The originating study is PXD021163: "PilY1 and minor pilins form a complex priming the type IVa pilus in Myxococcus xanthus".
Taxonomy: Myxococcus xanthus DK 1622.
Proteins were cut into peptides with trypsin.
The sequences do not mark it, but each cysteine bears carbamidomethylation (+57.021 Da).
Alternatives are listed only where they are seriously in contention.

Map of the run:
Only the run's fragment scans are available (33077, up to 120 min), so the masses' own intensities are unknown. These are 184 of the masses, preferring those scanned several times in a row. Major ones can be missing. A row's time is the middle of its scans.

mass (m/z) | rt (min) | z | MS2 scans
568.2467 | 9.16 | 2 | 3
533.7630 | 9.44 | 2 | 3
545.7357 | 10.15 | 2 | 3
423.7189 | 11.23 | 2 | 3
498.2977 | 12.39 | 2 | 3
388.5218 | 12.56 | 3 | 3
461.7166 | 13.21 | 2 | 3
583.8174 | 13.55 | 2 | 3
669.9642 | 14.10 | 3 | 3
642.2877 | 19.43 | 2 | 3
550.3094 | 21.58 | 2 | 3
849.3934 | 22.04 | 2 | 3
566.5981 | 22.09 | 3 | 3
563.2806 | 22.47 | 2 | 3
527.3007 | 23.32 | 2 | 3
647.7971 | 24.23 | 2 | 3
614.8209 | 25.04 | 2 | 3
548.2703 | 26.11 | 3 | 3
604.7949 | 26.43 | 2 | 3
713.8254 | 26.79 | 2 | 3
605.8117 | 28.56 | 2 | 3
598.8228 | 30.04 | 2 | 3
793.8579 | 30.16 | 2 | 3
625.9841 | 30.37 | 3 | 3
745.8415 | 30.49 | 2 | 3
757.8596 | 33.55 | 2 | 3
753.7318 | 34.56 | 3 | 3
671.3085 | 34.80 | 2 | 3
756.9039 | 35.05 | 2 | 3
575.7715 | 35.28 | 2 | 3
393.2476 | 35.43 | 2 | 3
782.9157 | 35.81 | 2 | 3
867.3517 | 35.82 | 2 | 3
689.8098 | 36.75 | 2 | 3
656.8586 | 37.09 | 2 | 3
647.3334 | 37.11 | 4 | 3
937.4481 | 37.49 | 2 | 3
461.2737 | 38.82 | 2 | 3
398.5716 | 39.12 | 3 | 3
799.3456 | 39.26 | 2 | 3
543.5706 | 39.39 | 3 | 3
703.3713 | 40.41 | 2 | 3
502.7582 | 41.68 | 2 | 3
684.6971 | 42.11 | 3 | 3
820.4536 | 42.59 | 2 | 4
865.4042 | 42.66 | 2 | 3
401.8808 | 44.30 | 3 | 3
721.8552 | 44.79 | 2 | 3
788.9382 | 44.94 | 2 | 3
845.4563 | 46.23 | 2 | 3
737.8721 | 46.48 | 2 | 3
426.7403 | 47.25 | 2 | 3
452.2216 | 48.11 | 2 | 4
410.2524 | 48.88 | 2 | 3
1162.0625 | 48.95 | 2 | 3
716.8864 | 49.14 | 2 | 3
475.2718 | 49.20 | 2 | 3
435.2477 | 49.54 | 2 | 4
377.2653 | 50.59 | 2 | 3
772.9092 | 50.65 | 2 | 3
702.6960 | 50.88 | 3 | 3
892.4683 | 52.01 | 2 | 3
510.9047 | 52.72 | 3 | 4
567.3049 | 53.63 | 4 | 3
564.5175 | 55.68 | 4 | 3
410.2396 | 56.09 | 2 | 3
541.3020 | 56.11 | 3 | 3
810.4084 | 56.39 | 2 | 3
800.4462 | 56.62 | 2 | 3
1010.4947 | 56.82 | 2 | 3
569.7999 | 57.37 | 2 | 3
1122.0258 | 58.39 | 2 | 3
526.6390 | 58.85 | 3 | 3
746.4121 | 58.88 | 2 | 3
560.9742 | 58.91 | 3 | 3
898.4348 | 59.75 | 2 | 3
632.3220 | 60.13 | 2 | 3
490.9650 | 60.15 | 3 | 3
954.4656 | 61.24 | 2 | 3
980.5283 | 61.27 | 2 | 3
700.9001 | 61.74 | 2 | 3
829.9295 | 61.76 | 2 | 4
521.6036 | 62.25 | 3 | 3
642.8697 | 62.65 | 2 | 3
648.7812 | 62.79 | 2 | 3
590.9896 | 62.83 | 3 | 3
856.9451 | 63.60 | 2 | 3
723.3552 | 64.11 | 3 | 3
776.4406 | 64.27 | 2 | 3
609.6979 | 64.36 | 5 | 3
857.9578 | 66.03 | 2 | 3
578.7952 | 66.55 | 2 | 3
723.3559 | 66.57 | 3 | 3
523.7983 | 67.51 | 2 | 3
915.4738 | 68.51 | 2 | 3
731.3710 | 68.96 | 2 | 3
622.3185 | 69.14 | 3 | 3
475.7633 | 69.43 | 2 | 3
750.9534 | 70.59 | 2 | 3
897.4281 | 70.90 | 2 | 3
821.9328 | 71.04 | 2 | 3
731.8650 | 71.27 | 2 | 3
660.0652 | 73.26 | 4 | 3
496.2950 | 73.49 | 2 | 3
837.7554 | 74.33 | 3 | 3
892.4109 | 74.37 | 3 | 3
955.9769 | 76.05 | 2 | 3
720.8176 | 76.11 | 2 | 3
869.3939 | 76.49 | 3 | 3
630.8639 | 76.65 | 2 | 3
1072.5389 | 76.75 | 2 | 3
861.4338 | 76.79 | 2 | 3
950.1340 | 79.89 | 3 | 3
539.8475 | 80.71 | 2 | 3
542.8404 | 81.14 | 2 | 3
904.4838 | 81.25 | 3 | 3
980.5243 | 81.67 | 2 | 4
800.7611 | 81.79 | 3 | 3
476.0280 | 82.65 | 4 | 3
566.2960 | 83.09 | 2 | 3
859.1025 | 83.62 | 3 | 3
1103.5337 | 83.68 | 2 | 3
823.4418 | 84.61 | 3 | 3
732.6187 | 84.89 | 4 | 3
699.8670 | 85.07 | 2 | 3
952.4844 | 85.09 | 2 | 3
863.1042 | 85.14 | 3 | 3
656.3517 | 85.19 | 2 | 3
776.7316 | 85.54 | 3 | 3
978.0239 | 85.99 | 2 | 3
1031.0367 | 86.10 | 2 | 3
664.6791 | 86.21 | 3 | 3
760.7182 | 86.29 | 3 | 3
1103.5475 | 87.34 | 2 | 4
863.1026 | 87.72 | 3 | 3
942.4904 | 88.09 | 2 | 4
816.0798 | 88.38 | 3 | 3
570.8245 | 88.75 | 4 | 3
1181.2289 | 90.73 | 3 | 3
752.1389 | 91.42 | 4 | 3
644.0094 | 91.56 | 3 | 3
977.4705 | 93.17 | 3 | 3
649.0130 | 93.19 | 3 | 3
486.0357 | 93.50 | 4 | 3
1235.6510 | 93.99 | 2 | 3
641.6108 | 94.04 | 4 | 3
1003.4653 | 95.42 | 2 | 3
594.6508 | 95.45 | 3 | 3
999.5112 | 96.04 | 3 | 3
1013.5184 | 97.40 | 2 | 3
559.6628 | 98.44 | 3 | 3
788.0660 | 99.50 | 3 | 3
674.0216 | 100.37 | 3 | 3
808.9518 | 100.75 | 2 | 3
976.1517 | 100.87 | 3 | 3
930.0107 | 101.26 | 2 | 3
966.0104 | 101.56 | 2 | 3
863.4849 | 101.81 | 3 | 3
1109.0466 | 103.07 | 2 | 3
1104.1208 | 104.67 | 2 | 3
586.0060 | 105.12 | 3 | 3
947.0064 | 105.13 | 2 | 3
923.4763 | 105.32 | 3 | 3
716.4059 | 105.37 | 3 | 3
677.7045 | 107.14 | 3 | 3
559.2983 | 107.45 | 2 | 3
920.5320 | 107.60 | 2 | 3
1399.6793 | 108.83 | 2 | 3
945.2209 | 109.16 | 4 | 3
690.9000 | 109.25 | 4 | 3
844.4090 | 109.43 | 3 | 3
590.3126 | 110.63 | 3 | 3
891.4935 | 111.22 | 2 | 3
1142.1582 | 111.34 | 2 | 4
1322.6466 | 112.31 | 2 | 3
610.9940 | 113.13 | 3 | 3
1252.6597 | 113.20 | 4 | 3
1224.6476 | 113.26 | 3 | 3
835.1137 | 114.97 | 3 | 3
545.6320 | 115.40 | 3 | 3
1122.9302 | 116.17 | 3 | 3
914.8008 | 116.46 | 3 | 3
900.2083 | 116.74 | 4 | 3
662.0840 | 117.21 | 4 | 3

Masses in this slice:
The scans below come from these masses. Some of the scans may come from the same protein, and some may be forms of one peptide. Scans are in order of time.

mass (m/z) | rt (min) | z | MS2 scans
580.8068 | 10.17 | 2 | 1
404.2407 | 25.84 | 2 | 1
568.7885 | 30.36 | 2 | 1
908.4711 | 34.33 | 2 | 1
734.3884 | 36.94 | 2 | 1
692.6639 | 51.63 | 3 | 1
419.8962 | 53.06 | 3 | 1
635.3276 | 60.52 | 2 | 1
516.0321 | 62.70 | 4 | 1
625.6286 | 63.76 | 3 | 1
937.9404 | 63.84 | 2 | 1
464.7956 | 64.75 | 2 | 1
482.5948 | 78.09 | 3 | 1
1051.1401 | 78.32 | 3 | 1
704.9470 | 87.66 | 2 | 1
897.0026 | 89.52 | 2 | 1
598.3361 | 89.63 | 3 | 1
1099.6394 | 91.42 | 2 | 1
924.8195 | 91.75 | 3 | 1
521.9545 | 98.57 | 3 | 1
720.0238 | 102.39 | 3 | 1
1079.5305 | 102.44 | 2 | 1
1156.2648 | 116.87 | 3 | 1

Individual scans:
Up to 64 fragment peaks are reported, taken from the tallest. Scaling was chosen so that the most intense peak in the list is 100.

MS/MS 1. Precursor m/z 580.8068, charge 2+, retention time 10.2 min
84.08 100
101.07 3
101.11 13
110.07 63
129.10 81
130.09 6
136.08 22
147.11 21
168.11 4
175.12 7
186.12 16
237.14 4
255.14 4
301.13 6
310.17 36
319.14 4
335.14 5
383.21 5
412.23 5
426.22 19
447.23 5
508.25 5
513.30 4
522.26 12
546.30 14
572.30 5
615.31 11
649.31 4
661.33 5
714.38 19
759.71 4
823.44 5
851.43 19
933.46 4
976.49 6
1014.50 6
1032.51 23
Shortlist:
1. KGNTVDVHYK | 99%
Protein: Cyclase/dehydrase (MXAN_4454, Q1D3Z8)
Annotated peaks:
ion	m/z
K-NH3 immonium	84.08
a1+	101.11
H immonium	110.07
y1-H2O+	129.10
y1-NH3+	130.09
Y immonium	136.08
y1+	147.11
b2-H2O+	168.11
b2+	186.12
internal VH	237.14
internal HY	301.13
y2+	310.17
b4-H2O+	383.21
b8++	426.22
y3+	447.23
y4+	546.30
p-NH3++	572.30
b6+	615.31
y5+	661.33
b7+	714.38
a8+	823.44
b8+	851.43
b9+	1014.50
y9+	1032.51

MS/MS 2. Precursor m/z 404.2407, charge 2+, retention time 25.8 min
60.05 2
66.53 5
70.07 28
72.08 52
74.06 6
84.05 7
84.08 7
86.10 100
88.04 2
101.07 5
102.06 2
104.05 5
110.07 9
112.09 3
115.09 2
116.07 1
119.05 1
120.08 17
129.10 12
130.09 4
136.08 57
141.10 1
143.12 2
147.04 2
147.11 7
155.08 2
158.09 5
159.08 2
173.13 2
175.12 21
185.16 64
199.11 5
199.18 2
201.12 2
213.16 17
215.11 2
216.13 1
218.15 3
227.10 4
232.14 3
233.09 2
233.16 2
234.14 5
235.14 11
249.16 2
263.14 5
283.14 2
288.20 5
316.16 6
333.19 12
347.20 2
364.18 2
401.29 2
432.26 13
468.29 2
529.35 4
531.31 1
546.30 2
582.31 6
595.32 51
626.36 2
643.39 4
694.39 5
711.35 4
Shortlist:
1. LVYVTGR | 99%
Protein: Haloacid dehalogenase-like hydrolase (MXAN_2665, Q1D8Y9)
Annotated peaks:
ion	m/z
V immonium	72.08
T immonium	74.06
L/I immonium	86.10
R-NH3 immonium	112.09
Y immonium	136.08
y1-NH3+	158.09
internal TG	159.08
internal VT-CO	173.13
y1+	175.12
a2+	185.16
internal VT	201.12
b2+	213.16
y2-NH3+	215.11
y2+	232.14
internal VY-CO	235.14
internal VY	263.14
y3-NH3+	316.16
y3+	333.19
internal YVT	364.18
y4+	432.26
y5+	595.32
y6+	694.39

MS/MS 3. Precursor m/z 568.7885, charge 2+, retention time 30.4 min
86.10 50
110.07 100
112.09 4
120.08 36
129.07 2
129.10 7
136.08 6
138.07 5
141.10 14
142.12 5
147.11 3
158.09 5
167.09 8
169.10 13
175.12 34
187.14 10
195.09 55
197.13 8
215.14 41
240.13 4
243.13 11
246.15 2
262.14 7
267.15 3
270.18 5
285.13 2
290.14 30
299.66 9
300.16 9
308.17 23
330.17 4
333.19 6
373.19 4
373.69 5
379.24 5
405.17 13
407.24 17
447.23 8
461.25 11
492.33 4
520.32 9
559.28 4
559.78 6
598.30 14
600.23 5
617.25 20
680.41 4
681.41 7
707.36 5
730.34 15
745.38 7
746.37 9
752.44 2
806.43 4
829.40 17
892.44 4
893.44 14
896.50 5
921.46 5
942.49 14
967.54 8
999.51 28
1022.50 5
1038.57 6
Shortlist:
1. HGLVLPDDDR | 99%
Protein: Haloacid dehalogenase-like hydrolase (MXAN_2665, Q1D8Y9)
Annotated peaks:
ion	m/z
L/I immonium	86.10
H immonium	110.07
R-NH3 immonium	112.09
y1-NH3+	158.09
a2+	167.09
y1+	175.12
b2+	195.09
internal GLV	270.18
b3+	308.17
a4+	379.24
y3+	405.17
b4+	407.24
a5+	492.33
b5+	520.32
p-H2O++	559.78
y5-NH3+	600.23
y5+	617.25
y6+	730.34
y7+	829.40
y8+	942.49
y9+	999.51

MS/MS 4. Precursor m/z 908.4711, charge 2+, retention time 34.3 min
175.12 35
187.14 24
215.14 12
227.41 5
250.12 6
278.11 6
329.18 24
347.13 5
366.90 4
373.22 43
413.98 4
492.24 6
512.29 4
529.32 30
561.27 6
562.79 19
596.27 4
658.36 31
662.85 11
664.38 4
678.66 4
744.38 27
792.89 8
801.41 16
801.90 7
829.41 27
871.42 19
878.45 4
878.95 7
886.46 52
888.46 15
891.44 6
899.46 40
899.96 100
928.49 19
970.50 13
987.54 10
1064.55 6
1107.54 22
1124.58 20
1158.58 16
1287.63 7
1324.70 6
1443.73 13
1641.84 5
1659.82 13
Shortlist:
1. TINYSIHVTEERPTR | 99%
Protein: Cyclase/dehydrase (MXAN_4454, Q1D3Z8)
Annotated peaks:
ion	m/z
y1+	175.12
a2+	187.14
b2+	215.14
internal NY-CO	250.12
internal NY	278.11
b3+	329.18
y3+	373.22
b4+	492.24
y4-NH3+	512.29
y4+	529.32
b5-H2O+	561.27
y9++	562.79
y5+	658.36
y11++	662.85
y12++	744.38
y13-NH3++	792.89
y13++	801.41
b7+	829.41
y7-NH3+	871.42
y7+	888.46
p-H2O++	899.46
p-NH3++	899.96
b8+	928.49
y8-NH3+	970.50
y9-NH3+	1107.54
y9+	1124.58
b10+	1158.58
b11+	1287.63
y11+	1324.70
b12+	1443.73
b14+	1641.84

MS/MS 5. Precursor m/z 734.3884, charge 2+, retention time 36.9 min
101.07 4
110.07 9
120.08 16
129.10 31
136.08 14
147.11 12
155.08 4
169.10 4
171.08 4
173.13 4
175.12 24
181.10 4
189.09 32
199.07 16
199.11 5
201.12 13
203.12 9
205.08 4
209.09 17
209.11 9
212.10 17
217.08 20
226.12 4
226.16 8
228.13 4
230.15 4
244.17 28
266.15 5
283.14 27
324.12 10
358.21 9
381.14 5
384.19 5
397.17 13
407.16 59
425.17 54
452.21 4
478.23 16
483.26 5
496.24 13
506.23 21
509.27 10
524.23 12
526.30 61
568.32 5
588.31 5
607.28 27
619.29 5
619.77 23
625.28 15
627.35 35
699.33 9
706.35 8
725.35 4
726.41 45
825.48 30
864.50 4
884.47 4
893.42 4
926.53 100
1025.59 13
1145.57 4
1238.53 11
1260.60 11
Shortlist:
1. EPDTVTVVTPANPK | 99%
Protein: Lipoprotein (MXAN_0522, Q1DEY2)
Annotated peaks:
ion	m/z
y1-H2O+	129.10
y1+	147.11
internal PA	169.10
internal TV-CO	173.13
internal DT-CO	189.09
internal DT-H2O	199.07
a2+	199.11
internal TV	201.12
b2-H2O+	209.09
internal NP	212.10
internal DT	217.08
y2-H2O+	226.16
y2+	244.17
internal PAN	283.14
b3-H2O+	324.12
y3+	358.21
internal TPAN	384.19
b4-H2O+	425.17
y5-NH3+	509.27
b5-H2O+	524.23
y5+	526.30
b6-H2O+	625.28
y6+	627.35
y7+	726.41
y8+	825.48
y9+	926.53
y10+	1025.59

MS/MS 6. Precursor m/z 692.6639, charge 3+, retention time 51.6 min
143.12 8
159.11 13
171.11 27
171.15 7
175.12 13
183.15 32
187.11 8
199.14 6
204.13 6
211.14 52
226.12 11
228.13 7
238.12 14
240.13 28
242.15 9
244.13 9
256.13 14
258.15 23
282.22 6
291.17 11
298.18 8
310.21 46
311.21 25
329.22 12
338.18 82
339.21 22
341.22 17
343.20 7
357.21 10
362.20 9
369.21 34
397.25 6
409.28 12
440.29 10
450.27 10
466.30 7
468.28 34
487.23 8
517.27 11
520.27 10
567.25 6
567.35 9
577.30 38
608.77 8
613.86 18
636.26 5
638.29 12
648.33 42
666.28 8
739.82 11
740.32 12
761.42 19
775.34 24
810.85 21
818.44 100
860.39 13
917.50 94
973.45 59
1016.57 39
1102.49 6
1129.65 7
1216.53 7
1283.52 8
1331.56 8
Shortlist:
1. LGSVVAAFDNEPTHANDYR | 99%
Protein: Haloacid dehalogenase-like hydrolase (MXAN_2665, Q1D8Y9)
Annotated peaks:
ion	m/z
a2+	143.12
b2+	171.11
y1+	175.12
internal GSV-H2O	226.12
b3-H2O+	240.13
internal VAA	242.15
internal GSV	244.13
b3+	258.15
a4+	329.22
y2+	338.18
b4-H2O+	339.21
internal VVAA	341.22
internal GSVV	343.20
b4+	357.21
y8++	487.23
y4+	567.25
y10++	608.77
y5+	638.29
y11++	666.28
y12++	739.82
y12++ 13C	740.32
y6+	775.34
y14++	810.85
y15++	860.39
y8+	973.45
y9+	1102.49
y10+	1216.53
y11+	1331.56
Looks chimeric with: ASPLVVGIAGGTASGK, charge 2, m/z 692.89; its peaks: y2+ 204.13, b3+ 256.13, y3+ 291.17, y4+ 362.20, b4+ 369.21, b5+ 468.28, y6+ 520.27, b6+ 567.35, y7+ 577.30, y8+ 648.33, y9+ 761.42, y10+ 818.44, y11+ 917.50, y12+ 1016.57, y13+ 1129.65

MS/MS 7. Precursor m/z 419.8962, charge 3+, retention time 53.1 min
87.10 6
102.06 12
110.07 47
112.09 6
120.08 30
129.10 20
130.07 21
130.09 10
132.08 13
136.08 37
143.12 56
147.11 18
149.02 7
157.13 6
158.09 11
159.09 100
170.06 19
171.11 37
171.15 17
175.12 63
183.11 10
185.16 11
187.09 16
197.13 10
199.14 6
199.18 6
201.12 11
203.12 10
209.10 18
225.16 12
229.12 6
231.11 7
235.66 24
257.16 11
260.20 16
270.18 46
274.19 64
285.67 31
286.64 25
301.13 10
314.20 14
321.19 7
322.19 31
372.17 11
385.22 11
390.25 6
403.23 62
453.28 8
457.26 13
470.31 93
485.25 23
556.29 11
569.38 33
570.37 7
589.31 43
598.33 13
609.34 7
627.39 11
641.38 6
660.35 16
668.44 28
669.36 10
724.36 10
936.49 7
Shortlist:
1. LAHYLAWEVR | 99%
Protein: Response regulator (MXAN_5052, Q1D2B6)
Annotated peaks:
ion	m/z
E immonium	102.06
H immonium	110.07
R-NH3 immonium	112.09
Y immonium	136.08
a2+	157.13
y1-NH3+	158.09
W immonium	159.09
y1+	175.12
internal EV-CO	201.12
internal AH	209.10
internal EV	229.12
y2-NH3+	257.16
y2+	274.19
y4-NH3++	286.64
internal HY	301.13
b3+	322.19
internal AHY	372.17
y3-H2O+	385.22
y3+	403.23
a4+	457.26
b4+	485.25
y4+	589.31
b5+	598.33
y5+	660.35
y7+	936.49
Looks chimeric with: GLVVPVVR, charge 2, m/z 419.78; its peaks: b2+ 171.11, b3+ 270.18, y4+ 470.31, y5+ 569.38, y6+ 668.44

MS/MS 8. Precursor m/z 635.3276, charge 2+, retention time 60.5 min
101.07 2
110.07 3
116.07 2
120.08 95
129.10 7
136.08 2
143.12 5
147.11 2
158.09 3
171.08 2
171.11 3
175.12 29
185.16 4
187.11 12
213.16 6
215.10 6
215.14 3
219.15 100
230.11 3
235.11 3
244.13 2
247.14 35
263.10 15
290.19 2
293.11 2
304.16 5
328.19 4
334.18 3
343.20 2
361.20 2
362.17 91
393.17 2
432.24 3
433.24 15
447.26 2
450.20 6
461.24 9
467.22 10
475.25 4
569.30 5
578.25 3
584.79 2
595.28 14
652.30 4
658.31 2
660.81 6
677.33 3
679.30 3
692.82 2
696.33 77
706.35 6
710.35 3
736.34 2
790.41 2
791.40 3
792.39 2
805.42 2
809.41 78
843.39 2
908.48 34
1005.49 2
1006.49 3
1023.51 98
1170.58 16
Shortlist:
1. VFDVITQYER | 99%
Protein: Cyclase/dehydrase (MXAN_4454, Q1D3Z8)
Annotated peaks:
ion	m/z
Q immonium	101.07
F immonium	120.08
Y immonium	136.08
y1-NH3+	158.09
y1+	175.12
internal VI-CO	185.16
internal DV-CO	187.11
internal VI	213.16
internal DV	215.10
internal IT	215.14
a2+	219.15
internal TQ	230.11
internal FD-CO	235.11
b2+	247.14
internal FD	263.10
internal YE	293.11
y2+	304.16
internal DVI	328.19
a3+	334.18
internal ITQ	343.20
b3+	362.17
internal TQY	393.17
a4+	433.24
y3-NH3+	450.20
b4+	461.24
y3+	467.22
internal FDVI	475.25
y4-NH3+	578.25
y4+	595.28
y5-NH3+	679.30
y5+	696.33
y6-H2O+	791.40
y6-NH3+	792.39
y6+	809.41
y7+	908.48
y8-H2O+	1005.49
y8-NH3+	1006.49
y8+	1023.51
y9+	1170.58

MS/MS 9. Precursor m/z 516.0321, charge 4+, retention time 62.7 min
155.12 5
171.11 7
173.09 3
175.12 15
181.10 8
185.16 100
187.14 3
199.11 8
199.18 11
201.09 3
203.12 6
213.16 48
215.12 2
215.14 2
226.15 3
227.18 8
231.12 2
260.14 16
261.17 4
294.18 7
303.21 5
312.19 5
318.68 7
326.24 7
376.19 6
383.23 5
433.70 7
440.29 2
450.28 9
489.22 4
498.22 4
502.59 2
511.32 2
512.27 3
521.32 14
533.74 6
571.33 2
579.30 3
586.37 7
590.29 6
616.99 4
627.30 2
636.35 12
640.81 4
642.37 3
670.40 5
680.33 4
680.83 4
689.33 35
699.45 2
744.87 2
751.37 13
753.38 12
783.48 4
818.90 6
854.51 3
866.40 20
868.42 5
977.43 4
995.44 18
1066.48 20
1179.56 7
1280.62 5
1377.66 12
Shortlist:
1. VLLVMKPTLAEDDDAFKR | 99%
Protein: Haloacid dehalogenase-like hydrolase (MXAN_2665, Q1D8Y9)
Annotated peaks:
ion	m/z
internal PT-CO	171.11
internal AE-CO	173.09
y1+	175.12
internal PT-H2O	181.10
a2+	185.16
internal TL-CO	187.14
internal PT	199.11
internal LL-CO	199.18
internal AE	201.09
internal VM-CO	203.12
b2+	213.16
internal TL	215.14
internal KP	226.15
internal LL	227.18
internal VM	231.12
internal MK	260.14
y4++	261.17
internal PTL-H2O	294.18
y2+	303.21
internal PTL	312.19
y5++	318.68
b3+	326.24
y6++	376.19
internal PTLA	383.23
y7++	433.70
internal KPTL	440.29
y3+	450.28
y8-H2O++	489.22
y8++	498.22
y13+++	502.59
internal PTLAE	512.27
y4+	521.32
y9++	533.74
y15+++	579.30
y10++	590.29
y16+++	616.99
internal PTLAED	627.30
y5+	636.35
y11++	640.81
y12-H2O++	680.33
y12-H2O++ 13C	680.83
y12++	689.33
y13-NH3++	744.87
y6+	751.37
y13++	753.38
y14++	818.90
y7+	866.40
y8-H2O+	977.43
y8+	995.44
y9+	1066.48
y10+	1179.56
y11+	1280.62
y12+	1377.66

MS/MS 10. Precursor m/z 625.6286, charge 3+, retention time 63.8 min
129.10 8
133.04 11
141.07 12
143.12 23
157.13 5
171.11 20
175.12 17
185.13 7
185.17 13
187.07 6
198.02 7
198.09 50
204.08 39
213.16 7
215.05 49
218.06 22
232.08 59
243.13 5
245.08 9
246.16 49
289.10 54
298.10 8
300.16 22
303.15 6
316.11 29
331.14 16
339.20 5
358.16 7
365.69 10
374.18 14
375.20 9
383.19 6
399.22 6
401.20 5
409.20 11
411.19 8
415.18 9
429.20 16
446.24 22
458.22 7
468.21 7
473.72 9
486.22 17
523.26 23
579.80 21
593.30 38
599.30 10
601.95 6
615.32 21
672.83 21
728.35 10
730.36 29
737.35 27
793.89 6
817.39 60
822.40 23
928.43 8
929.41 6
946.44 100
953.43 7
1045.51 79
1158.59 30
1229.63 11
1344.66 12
Shortlist:
1. ACGLEDALVESHFAEAR | 99%
Protein: Haloacid dehalogenase-like hydrolase (MXAN_2665, Q1D8Y9)
Annotated peaks:
ion	m/z
C(cam) immonium	133.04
internal GL-CO	143.12
internal AL-CO	157.13
internal GL	171.11
y1+	175.12
internal AL	185.13
internal LV-CO	185.17
internal DA	187.07
a2+	204.08
internal LV	213.16
internal CG	218.06
b2+	232.08
internal LE	243.13
internal ED	245.08
y2+	246.16
b3+	289.10
internal EDA-H2O	298.10
internal GLE	300.16
internal EDA	316.11
internal CGL	331.14
internal LED	358.16
y6++	365.69
y3+	375.20
internal DALV	399.22
y7++	409.20
internal GLED	415.18
internal LEDA	429.20
y4+	446.24
y8++	473.72
y9++	523.26
y10++	579.80
y5+	593.30
y16+++	601.95
y11++	615.32
y12++	672.83
y13-H2O++	728.35
y6+	730.36
y13++	737.35
y14++	793.89
y7+	817.39
y15++	822.40
y8-H2O+	928.43
y8-NH3+	929.41
y8+	946.44
y9+	1045.51
y10+	1158.59
y11+	1229.63
y12+	1344.66

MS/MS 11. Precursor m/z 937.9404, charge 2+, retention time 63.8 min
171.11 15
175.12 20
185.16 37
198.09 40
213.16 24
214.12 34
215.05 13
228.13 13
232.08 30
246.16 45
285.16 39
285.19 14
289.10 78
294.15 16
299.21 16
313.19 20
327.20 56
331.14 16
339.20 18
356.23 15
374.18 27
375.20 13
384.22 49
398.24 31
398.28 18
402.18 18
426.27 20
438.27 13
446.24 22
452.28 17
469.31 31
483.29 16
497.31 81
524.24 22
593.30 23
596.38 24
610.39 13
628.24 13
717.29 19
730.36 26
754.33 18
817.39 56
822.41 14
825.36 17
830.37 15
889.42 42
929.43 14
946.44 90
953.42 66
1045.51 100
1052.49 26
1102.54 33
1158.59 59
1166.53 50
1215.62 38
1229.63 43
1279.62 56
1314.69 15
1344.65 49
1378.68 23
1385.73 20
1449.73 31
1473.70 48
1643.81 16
The same neutral mass as scan 10, at another charge and at about the same time. Recurring here: scan 10's y6+, y7+, y8+, y9+, y10+, y11+, y12+ and y15++.
Shortlist:
1. ACGLEDALVESHFAEAR | 99%
Protein: Haloacid dehalogenase-like hydrolase (MXAN_2665, Q1D8Y9)
Annotated peaks:
ion	m/z
internal GL	171.11
y1+	175.12
b2+	232.08
y2+	246.16
b3+	289.10
internal CGL	331.14
a4+	374.18
y3+	375.20
b4+	402.18
y4+	446.24
y5+	593.30
b6-H2O+	628.24
b7+	717.29
y6+	730.36
y7+	817.39
y15++	822.41
b8+	830.37
y8+	946.44
y9+	1045.51
y10+	1158.59
y11+	1229.63
y12+	1344.65
y13+	1473.70
y15+	1643.81
Looks chimeric with: LVGGVAVINVGAATETEM[Oxidation]K, charge 2, m/z 938.00; its peaks: b2+ 213.16, y2+ 294.15, b4+ 327.20, b5+ 426.27, b6+ 497.31, y4+ 524.24, b7+ 596.38, y6+ 754.33, y7+ 825.36, y9+ 953.42, y10+ 1052.49, y11+ 1166.53, y12+ 1279.62, y13+ 1378.68, y14+ 1449.73

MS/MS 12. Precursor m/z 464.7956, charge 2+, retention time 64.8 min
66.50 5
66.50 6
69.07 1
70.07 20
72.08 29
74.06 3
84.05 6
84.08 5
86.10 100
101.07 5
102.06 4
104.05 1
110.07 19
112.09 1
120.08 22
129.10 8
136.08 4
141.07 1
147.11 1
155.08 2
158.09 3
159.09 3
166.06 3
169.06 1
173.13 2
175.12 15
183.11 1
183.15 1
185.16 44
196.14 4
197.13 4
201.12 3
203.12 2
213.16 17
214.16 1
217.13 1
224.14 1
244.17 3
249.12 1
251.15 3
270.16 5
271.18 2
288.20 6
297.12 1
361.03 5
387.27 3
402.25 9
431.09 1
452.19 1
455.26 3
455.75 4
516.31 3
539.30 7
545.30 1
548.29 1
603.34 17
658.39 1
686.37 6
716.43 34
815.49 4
Shortlist:
1. LVLSEVLR | 99%
Protein: Response regulator (MXAN_5052, Q1D2B6)
Annotated peaks:
ion	m/z
V immonium	72.08
E-H2O immonium	84.05
L/I immonium	86.10
E immonium	102.06
R-NH3 immonium	112.09
y1-NH3+	158.09
internal LS-CO	173.13
y1+	175.12
internal LS-H2O	183.11
a2+	185.16
internal LS	201.12
b2+	213.16
y2-NH3+	271.18
y2+	288.20
y3+	387.27
y4+	516.31
y5+	603.34
y6+	716.43
y7+	815.49

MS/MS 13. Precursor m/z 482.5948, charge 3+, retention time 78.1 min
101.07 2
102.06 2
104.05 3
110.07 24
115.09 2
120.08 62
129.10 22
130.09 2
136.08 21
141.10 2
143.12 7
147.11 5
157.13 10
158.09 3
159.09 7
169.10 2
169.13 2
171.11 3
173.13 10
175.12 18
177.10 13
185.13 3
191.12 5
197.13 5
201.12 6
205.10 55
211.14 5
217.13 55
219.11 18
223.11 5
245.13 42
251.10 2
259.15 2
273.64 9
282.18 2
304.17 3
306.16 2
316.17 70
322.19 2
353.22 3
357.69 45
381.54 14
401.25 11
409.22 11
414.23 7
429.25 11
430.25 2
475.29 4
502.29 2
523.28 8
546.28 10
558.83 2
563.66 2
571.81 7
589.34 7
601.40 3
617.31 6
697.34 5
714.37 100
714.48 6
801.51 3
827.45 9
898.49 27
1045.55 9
Shortlist:
1. FGVPFALPAHSFR | 99%
Protein: Bacterial sugar transferase (MXAN_7415, Q1CVQ2)
Annotated peaks:
ion	m/z
H immonium	110.07
F immonium	120.08
internal PA-CO	141.10
internal AL-CO	157.13
y1-NH3+	158.09
internal PA	169.10
internal VP-CO	169.13
y1+	175.12
a2+	177.10
internal AL	185.13
internal FA-CO	191.12
internal VP	197.13
b2+	205.10
internal LP	211.14
internal PF-CO	217.13
internal FA	219.11
internal PF	245.13
y4++	273.64
internal ALP	282.18
b3+	304.17
internal PAH	306.16
internal PFA	316.17
y2+	322.19
internal ALPA	353.22
y6++	357.69
y10+++	381.54
y3+	409.22
y7++	414.23
internal PFAL	429.25
y9++	523.28
y4+	546.28
y10++	571.81
y5+	617.31
y6-NH3+	697.34
y6+	714.37
y7+	827.45
y8+	898.49
y9+	1045.55

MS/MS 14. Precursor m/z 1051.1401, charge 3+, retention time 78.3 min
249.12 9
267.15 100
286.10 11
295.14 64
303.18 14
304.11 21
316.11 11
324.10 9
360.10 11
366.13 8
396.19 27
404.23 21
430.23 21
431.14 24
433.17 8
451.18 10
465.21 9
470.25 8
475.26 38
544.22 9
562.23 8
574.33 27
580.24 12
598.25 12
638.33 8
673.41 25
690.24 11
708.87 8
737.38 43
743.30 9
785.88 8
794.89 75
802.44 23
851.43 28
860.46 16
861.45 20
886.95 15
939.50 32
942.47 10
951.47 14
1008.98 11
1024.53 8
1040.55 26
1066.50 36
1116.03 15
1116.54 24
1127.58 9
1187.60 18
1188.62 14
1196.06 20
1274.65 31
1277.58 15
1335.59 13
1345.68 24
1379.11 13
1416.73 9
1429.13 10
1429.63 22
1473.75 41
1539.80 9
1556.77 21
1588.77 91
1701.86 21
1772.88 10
Shortlist:
1. FFTSDYCVDDEAIDGAASFTHEVVATGAR | 99%
Protein: Haloacid dehalogenase-like hydrolase (MXAN_2665, Q1D8Y9)
Annotated peaks:
ion	m/z
internal FT	249.12
a2+	267.15
internal TSD-H2O	286.10
b2+	295.14
y3+	303.18
internal TSD	304.11
internal DEA	316.11
internal YC	324.10
internal DDE	360.10
internal SDY	366.13
b3+	396.19
y4+	404.23
internal DDEA	431.14
internal FTSD	451.18
b4-H2O+	465.21
y9++	470.25
y5+	475.26
y6+	574.33
b5-H2O+	580.24
b5+	598.25
y7+	673.41
y14++	708.87
y15++	737.38
b6-H2O+	743.30
y16-H2O++	785.88
y16++	794.89
y8+	802.44
y17++	851.43
y18++	886.95
y9+	939.50
y19-H2O++	942.47
y19++	951.47
y20++	1008.98
y10+	1040.55
y21++	1066.50
y22++	1116.03
y22++ 13C	1116.54
y23++	1196.06
y12+	1274.65
y24++	1277.58
y13+	1345.68
y14+	1416.73
y27++	1429.13
y27++ 13C	1429.63
y15+	1473.75
y16+	1588.77
y17+	1701.86
y18+	1772.88

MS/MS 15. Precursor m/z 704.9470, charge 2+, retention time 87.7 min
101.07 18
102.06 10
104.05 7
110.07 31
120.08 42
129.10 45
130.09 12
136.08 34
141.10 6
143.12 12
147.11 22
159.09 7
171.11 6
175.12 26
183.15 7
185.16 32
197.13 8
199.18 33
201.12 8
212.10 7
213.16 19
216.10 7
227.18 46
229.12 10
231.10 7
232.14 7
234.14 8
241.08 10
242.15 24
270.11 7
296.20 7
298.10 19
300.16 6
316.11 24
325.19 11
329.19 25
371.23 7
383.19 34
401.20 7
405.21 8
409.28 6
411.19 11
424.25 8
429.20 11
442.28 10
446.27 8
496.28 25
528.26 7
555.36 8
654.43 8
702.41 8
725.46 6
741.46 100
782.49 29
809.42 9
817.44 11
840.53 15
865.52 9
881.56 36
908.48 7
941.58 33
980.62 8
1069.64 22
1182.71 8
Shortlist:
1. LLLQTVPVVLTGR | 99%
Protein: Bacterial sugar transferase (MXAN_7415, Q1CVQ2)
Annotated peaks:
ion	m/z
Q immonium	101.07
y1+	175.12
a2+	199.18
b2+	227.18
y2+	232.14
internal VPV	296.20
y7++	371.23
internal PVVL	409.28
y4+	446.27
y7+	741.46
y8+	840.53
y9+	941.58
y10+	1069.64
y11+	1182.71

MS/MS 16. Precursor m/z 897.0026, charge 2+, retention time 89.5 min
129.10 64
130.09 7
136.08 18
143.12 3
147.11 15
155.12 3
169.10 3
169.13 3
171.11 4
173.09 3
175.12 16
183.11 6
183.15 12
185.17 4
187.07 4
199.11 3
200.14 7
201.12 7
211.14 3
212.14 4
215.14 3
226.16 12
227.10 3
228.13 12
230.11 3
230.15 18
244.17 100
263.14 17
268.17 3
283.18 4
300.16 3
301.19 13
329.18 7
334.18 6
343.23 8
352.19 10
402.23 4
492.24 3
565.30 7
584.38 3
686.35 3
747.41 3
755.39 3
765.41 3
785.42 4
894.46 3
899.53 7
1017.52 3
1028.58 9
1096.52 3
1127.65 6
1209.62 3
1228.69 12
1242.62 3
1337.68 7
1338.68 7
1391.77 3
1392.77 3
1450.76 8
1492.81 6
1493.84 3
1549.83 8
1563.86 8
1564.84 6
Shortlist:
1. TKATYTVEMALGALVPK | 90%
Protein: Cyclase/dehydrase (MXAN_4454, Q1D3Z8)
Annotated peaks:
ion	m/z
y1-H2O+	129.10
y1-NH3+	130.09
Y immonium	136.08
internal LG-CO	143.12
y1+	147.11
internal LG	171.11
internal AT	173.09
internal TV-H2O	183.11
internal KA	200.14
internal TV	201.12
b2-H2O+	212.14
y2-H2O+	226.16
b2+	230.15
y2+	244.17
b3-H2O+	283.18
b3+	301.19
y3+	343.23
b4+	402.23
b5+	565.30
y6+	584.38
b7-H2O+	747.41
b7+	765.41
b8+	894.46
y9+	899.53
y10+	1028.58
b10+	1096.52
y11+	1127.65
b11+	1209.62
y12+	1228.69
b13+	1337.68
b13+ 13C	1338.68
y13+	1391.77
y13+ 13C	1392.77
b14+	1450.76
y14+	1492.81
b15+	1549.83
y15+	1563.86

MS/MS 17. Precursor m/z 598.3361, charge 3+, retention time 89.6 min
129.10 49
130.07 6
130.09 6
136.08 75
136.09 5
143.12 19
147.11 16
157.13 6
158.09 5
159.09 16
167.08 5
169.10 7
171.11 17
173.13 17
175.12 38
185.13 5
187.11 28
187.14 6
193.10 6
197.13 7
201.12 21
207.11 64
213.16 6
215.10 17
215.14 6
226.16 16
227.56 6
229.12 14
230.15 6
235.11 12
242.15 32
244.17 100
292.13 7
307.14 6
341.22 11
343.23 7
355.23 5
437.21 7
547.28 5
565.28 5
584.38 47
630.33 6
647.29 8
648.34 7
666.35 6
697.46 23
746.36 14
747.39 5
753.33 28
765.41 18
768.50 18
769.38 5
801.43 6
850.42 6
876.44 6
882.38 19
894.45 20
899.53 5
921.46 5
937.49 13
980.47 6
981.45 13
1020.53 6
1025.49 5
Same neutral mass as scan 16, in a different charge state and at about the same time. Shared peaks include scan 16's b2+, b7+, b8+, y1+, y2+, y3+, y6+ and y9+.
Shortlist:
1. TKATYTVEMALGALVPK | 99%
Protein: Cyclase/dehydrase (MXAN_4454, Q1D3Z8)
Annotated peaks:
ion	m/z
y1-H2O+	129.10
y1-NH3+	130.09
Y immonium	136.08
y1+	147.11
y2-H2O+	226.16
b2+	230.15
internal ALG	242.15
y2+	244.17
y3+	343.23
internal LGAL	355.23
y6+	584.38
b6-H2O+	648.34
b6+	666.35
y7+	697.46
b7-H2O+	747.39
b7+	765.41
y8+	768.50
b8-H2O+	876.44
b8+	894.45
y9+	899.53
b9+	1025.49

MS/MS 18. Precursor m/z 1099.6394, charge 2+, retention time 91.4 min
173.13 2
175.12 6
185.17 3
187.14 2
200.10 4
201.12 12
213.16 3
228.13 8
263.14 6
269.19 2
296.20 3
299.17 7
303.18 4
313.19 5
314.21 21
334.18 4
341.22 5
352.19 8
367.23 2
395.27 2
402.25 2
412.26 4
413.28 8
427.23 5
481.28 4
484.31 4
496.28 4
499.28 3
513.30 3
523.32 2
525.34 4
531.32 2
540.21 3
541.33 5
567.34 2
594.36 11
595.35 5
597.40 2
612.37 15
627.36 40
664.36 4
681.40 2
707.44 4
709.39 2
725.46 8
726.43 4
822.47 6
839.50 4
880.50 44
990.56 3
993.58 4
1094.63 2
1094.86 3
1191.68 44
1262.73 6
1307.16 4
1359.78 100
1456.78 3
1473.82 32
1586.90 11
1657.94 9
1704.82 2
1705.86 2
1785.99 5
Shortlist:
1. SLLVQALNPAPTLPGVPQVQR | 99%
Protein: Response regulator (MXAN_5052, Q1D2B6)
Annotated peaks:
ion	m/z
a2+	173.13
y1+	175.12
internal LV-CO	185.17
internal QA	200.10
b2+	201.12
internal LV	213.16
internal VQ	228.13
b3-H2O+	296.20
internal VQA	299.17
y2+	303.18
internal QAL	313.19
b3+	314.21
internal LVQ	341.22
internal LPGV	367.23
b4-H2O+	395.27
y3+	402.25
internal LVQA	412.26
b4+	413.28
internal QALN	427.23
b5-H2O+	523.32
b5+	541.33
b6-H2O+	594.36
b6-NH3+	595.35
b6+	612.37
y5+	627.36
b7-H2O+	707.44
y6-NH3+	709.39
b7+	725.46
y6+	726.43
b8-NH3+	822.47
b8+	839.50
y8+	880.50
b10-NH3+	990.56
y9+	993.58
y10+	1094.63
y11+	1191.68
y12+	1262.73
y13+	1359.78
y14-NH3+	1456.78
y14+	1473.82
y15+	1586.90
y16+	1657.94
y17+	1785.99

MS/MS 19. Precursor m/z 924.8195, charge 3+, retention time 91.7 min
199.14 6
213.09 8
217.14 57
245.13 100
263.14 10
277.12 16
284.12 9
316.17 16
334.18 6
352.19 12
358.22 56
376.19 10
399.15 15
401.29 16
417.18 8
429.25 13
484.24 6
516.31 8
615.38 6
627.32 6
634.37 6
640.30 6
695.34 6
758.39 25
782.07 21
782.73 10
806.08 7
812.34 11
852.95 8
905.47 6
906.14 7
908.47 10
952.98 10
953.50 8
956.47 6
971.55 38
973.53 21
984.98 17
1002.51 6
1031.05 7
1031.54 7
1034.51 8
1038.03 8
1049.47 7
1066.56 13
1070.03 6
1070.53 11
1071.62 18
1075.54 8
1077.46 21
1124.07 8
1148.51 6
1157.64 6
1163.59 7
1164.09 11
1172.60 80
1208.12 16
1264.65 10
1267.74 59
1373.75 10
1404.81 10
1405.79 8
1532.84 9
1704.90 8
Shortlist:
1. LMLAPDADLQGDQHPVTQQVVDLLR | 99%
Protein: Response regulator (MXAN_5052, Q1D2B6)
Annotated peaks:
ion	m/z
internal VV	199.14
internal PD	213.09
a2+	217.14
b2+	245.13
internal APD	284.12
internal MLA	316.17
b3+	358.22
internal PDAD	399.15
y3+	401.29
b4+	429.25
y4+	516.31
y5+	615.38
y11++	634.37
internal PDADLQ	640.30
y15++	852.95
y16-NH3++	908.47
y17++	973.53
y18++	1031.05
y19++	1066.56
b20-H2O++	1070.53
y9+	1071.62
y20++	1124.07
y21-H2O++	1163.59
y21-NH3++	1164.09
y21++	1172.60
y22++	1208.12
y23++	1264.65
y11+	1267.74
y12+	1404.81
y13+	1532.84
y15+	1704.90

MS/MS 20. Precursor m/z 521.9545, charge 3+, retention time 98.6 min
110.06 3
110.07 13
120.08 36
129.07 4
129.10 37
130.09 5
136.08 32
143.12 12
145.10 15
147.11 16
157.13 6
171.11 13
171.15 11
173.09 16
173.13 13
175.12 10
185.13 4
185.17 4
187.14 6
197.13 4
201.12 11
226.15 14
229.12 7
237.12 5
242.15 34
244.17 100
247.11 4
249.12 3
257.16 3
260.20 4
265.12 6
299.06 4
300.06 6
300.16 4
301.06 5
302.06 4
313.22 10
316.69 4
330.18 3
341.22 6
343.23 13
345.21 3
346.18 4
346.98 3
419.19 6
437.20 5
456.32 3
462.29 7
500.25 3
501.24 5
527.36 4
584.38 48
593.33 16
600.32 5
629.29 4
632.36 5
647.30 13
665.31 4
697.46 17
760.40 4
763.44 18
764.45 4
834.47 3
Compared with scan 17, this peptide measures about 229.14 Da lighter. Shared peaks include that scan's y1+, y2+, y3+, y6+ and y7+. Moved by the same mass: that scan's b6+ to 437.20 (b4+ here), b8+ to 665.31 (b6+ here).
Shortlist:
1. ATYTVEMALGALVPK | 99%
Protein: Cyclase/dehydrase (MXAN_4454, Q1D3Z8)
Annotated peaks:
ion	m/z
internal GA	129.07
y1-H2O+	129.10
y1-NH3+	130.09
Y immonium	136.08
internal LG-CO	143.12
a2+	145.10
y1+	147.11
internal AL-CO	157.13
internal LG	171.11
b2+	173.09
internal TV-CO	173.13
internal AL	185.13
internal VP	197.13
internal TV	201.12
y2-H2O+	226.15
internal VE	229.12
internal TY-CO	237.12
internal ALG	242.15
y2+	244.17
internal TY-H2O	247.11
internal TY	265.12
internal GALV	341.22
y3+	343.23
b4-H2O+	419.19
b4+	437.20
y4+	456.32
y5+	527.36
y6+	584.38
b6-H2O+	647.30
b6+	665.31
y7+	697.46
Looks chimeric with: FTVVGGGLAGLMTTIK, charge 3, m/z 522.30; its peaks: b2+ 249.12, y2+ 260.20, y4+ 462.29, y5+ 593.33, y7+ 763.44, y8+ 834.47

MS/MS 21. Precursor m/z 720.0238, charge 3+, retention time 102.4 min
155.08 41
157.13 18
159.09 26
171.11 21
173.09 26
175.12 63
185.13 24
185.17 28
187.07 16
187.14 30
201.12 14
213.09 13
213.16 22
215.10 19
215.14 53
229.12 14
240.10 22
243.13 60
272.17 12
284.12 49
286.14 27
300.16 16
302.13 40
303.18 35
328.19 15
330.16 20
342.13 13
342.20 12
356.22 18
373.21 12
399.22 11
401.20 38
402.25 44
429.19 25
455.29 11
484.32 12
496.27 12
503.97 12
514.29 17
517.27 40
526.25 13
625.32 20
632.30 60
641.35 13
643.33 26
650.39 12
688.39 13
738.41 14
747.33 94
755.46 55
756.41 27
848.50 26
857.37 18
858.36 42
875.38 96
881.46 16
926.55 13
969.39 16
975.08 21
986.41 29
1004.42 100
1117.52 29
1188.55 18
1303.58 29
Shortlist:
1. ATEVLELVDALEQDDDVQR | 99%
Protein: Probable transcriptional regulatory protein MXAN_7062 (MXAN_7062, Q1CWP8)
Annotated peaks:
ion	m/z
b2-H2O+	155.08
internal AL-CO	157.13
b2+	173.09
y1+	175.12
internal AL	185.13
internal VL-CO	185.17
internal DA	187.07
internal EV-CO	201.12
internal VL	213.16
internal VD	215.10
internal LE-CO	215.14
internal EV	229.12
internal LE	243.13
b3-H2O+	284.12
internal VDA	286.14
internal DAL	300.16
b3+	302.13
y2+	303.18
internal LVD	328.19
internal TEV	330.16
internal EVL	342.20
internal LEL	356.22
a4+	373.21
internal LVDA	399.22
b4+	401.20
y3+	402.25
y7-H2O++	429.19
internal VLEL	455.29
b5-H2O+	496.27
b5+	514.29
y4+	517.27
b6-H2O+	625.32
y5+	632.30
b6+	643.33
b7-H2O+	738.41
y6+	747.33
b7+	756.41
y7-H2O+	857.37
y7-NH3+	858.36
y7+	875.38
y8-H2O+	986.41
y8+	1004.42
y9+	1117.52
y10+	1188.55
y11+	1303.58

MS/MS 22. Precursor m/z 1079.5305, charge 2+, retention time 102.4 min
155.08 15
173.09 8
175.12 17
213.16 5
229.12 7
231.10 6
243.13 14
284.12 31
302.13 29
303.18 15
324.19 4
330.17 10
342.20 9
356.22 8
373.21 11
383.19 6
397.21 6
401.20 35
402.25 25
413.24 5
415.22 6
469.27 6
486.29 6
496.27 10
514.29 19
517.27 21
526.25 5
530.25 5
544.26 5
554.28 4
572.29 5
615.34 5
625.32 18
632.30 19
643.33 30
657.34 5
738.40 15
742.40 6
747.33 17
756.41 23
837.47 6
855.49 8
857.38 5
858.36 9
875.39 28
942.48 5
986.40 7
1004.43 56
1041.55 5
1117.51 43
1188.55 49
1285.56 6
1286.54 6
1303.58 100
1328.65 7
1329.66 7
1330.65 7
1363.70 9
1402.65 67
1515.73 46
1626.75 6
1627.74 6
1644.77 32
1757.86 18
The same neutral mass as scan 21, at another charge and at about the same time. The peaks in common include scan 21's y4+, y5+, y6+, y7+, y8+, y9+, y10+ and y11+.
Shortlist:
1. ATEVLELVDALEQDDDVQR | 99%
Protein: Probable transcriptional regulatory protein MXAN_7062 (MXAN_7062, Q1CWP8)
Annotated peaks:
ion	m/z
b2-H2O+	155.08
b2+	173.09
y1+	175.12
internal VL	213.16
internal EV	229.12
internal TE	231.10
internal LE	243.13
b3-H2O+	284.12
b3+	302.13
y2+	303.18
internal EVL-H2O	324.19
internal TEV	330.17
internal EVL	342.20
internal LEL	356.22
a4+	373.21
b4-H2O+	383.19
b4+	401.20
y3+	402.25
a5+	486.29
b5-H2O+	496.27
b5+	514.29
y4+	517.27
a6+	615.34
b6-H2O+	625.32
y5+	632.30
b6+	643.33
b7-H2O+	738.40
y6+	747.33
b7+	756.41
b8-H2O+	837.47
b8+	855.49
y7-H2O+	857.38
y7-NH3+	858.36
y7+	875.39
y8+	1004.43
b10+	1041.55
y9+	1117.51
y10+	1188.55
y11-H2O+	1285.56
y11-NH3+	1286.54
y11+	1303.58
y12+	1402.65
y13+	1515.73
y14-H2O+	1626.75
y14-NH3+	1627.74
y14+	1644.77
y15+	1757.86

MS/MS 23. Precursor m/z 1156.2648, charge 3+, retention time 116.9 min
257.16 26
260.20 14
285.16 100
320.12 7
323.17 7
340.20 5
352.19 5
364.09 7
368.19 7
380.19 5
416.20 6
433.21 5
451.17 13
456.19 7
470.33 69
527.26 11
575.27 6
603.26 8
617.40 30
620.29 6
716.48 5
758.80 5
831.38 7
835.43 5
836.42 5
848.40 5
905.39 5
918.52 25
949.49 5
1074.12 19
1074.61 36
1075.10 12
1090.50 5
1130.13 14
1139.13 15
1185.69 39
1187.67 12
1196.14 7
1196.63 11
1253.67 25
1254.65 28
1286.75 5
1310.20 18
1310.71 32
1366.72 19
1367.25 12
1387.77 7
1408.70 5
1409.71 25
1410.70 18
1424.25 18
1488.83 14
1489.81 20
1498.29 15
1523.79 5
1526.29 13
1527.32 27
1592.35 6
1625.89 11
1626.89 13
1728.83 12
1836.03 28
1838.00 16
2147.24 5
Shortlist:
1. GNLMGFDLIDDEPTLPLHTTTPAETAVFPIIK | 99%
Protein: Lipoprotein (MXAN_0522, Q1DEY2)
Annotated peaks:
ion	m/z
a3+	257.16
y2+	260.20
b3+	285.16
internal GFD	320.12
b4+	416.20
internal GFDL	433.21
internal MGFD	451.17
b5-NH3+	456.19
y4+	470.33
b6-NH3+	603.26
y5+	617.40
b6+	620.29
y6+	716.48
b8-NH3+	831.38
b8+	848.40
y17++	918.52
y20++	1074.12
y20++ 13C	1074.61
y21-NH3++	1130.13
y11+	1185.69
y22++	1196.14
y23++	1253.67
y12+	1286.75
y24++	1310.20
y24++ 13C	1310.71
y25++	1366.72
y13+	1387.77
y26++	1424.25
y14+	1488.83
y28++	1526.29
y15+	1625.89
y15+ 13C	1626.89
b16+	1728.83
y17+	1836.03
y20+	2147.24

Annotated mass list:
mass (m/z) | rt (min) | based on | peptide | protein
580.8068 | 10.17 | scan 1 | KGNTVDVHYK | Cyclase/dehydrase (Q1D3Z8)
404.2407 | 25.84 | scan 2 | LVYVTGR | Haloacid dehalogenase-like hydrolase (Q1D8Y9)
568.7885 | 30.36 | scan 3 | HGLVLPDDDR | Haloacid dehalogenase-like hydrolase (Q1D8Y9)
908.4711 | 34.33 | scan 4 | TINYSIHVTEERPTR | Cyclase/dehydrase (Q1D3Z8)
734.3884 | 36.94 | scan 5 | EPDTVTVVTPANPK | Lipoprotein (Q1DEY2)
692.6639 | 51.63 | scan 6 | LGSVVAAFDNEPTHANDYR | Haloacid dehalogenase-like hydrolase (Q1D8Y9)
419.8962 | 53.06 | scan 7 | LAHYLAWEVR | Response regulator (Q1D2B6)
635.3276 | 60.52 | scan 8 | VFDVITQYER | Cyclase/dehydrase (Q1D3Z8)
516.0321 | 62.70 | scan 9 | VLLVMKPTLAEDDDAFKR | Haloacid dehalogenase-like hydrolase (Q1D8Y9)
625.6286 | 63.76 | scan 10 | ACGLEDALVESHFAEAR | Haloacid dehalogenase-like hydrolase (Q1D8Y9)
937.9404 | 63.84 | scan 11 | ACGLEDALVESHFAEAR | Haloacid dehalogenase-like hydrolase (Q1D8Y9)
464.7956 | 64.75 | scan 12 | LVLSEVLR | Response regulator (Q1D2B6)
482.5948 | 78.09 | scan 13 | FGVPFALPAHSFR | Bacterial sugar transferase (Q1CVQ2)
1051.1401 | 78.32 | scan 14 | FFTSDYCVDDEAIDGAASFTHEVVATGAR | Haloacid dehalogenase-like hydrolase (Q1D8Y9)
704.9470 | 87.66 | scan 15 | LLLQTVPVVLTGR | Bacterial sugar transferase (Q1CVQ2)
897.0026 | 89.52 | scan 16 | TKATYTVEMALGALVPK | Cyclase/dehydrase (Q1D3Z8)
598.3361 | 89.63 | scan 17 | TKATYTVEMALGALVPK | Cyclase/dehydrase (Q1D3Z8)
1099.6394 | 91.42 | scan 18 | SLLVQALNPAPTLPGVPQVQR | Response regulator (Q1D2B6)
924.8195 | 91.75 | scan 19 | LMLAPDADLQGDQHPVTQQVVDLLR | Response regulator (Q1D2B6)
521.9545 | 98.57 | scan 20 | ATYTVEMALGALVPK | Cyclase/dehydrase (Q1D3Z8)
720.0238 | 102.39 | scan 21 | ATEVLELVDALEQDDDVQR | MXAN_7062
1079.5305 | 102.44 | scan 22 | ATEVLELVDALEQDDDVQR | MXAN_7062
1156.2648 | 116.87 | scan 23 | GNLMGFDLIDDEPTLPLHTTTPAETAVFPIIK | Lipoprotein (Q1DEY2)

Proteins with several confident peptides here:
- Scans 1, 4, 8, 16, 17 and 20: 5 peptides of Cyclase/dehydrase (MXAN_4454, Q1D3Z8). These scans cover residues 17-26, 43-52, 58-72 and 100-116 of its 141 residues.
- Scans 2, 3, 6, 9, 10, 11 and 14: 6 peptides of Haloacid dehalogenase-like hydrolase (MXAN_2665, Q1D8Y9). These scans cover residues 85-101, 108-143, 158-185 and 194-212 of its 248 residues.
- Scans 5 and 23: 2 peptides of Lipoprotein (MXAN_0522, Q1DEY2). These scans cover residues 36-49 and 451-482 of its 548 residues.
- Scans 7, 12, 18 and 19: 4 peptides of Response regulator (MXAN_5052, Q1D2B6). These scans cover residues 247-271, 385-392, 430-439 and 473-493 of its 499 residues.
- Scans 13 and 15: 2 peptides of Bacterial sugar transferase (MXAN_7415, Q1CVQ2). These scans cover residues 257-269 and 479-491 of its 494 residues.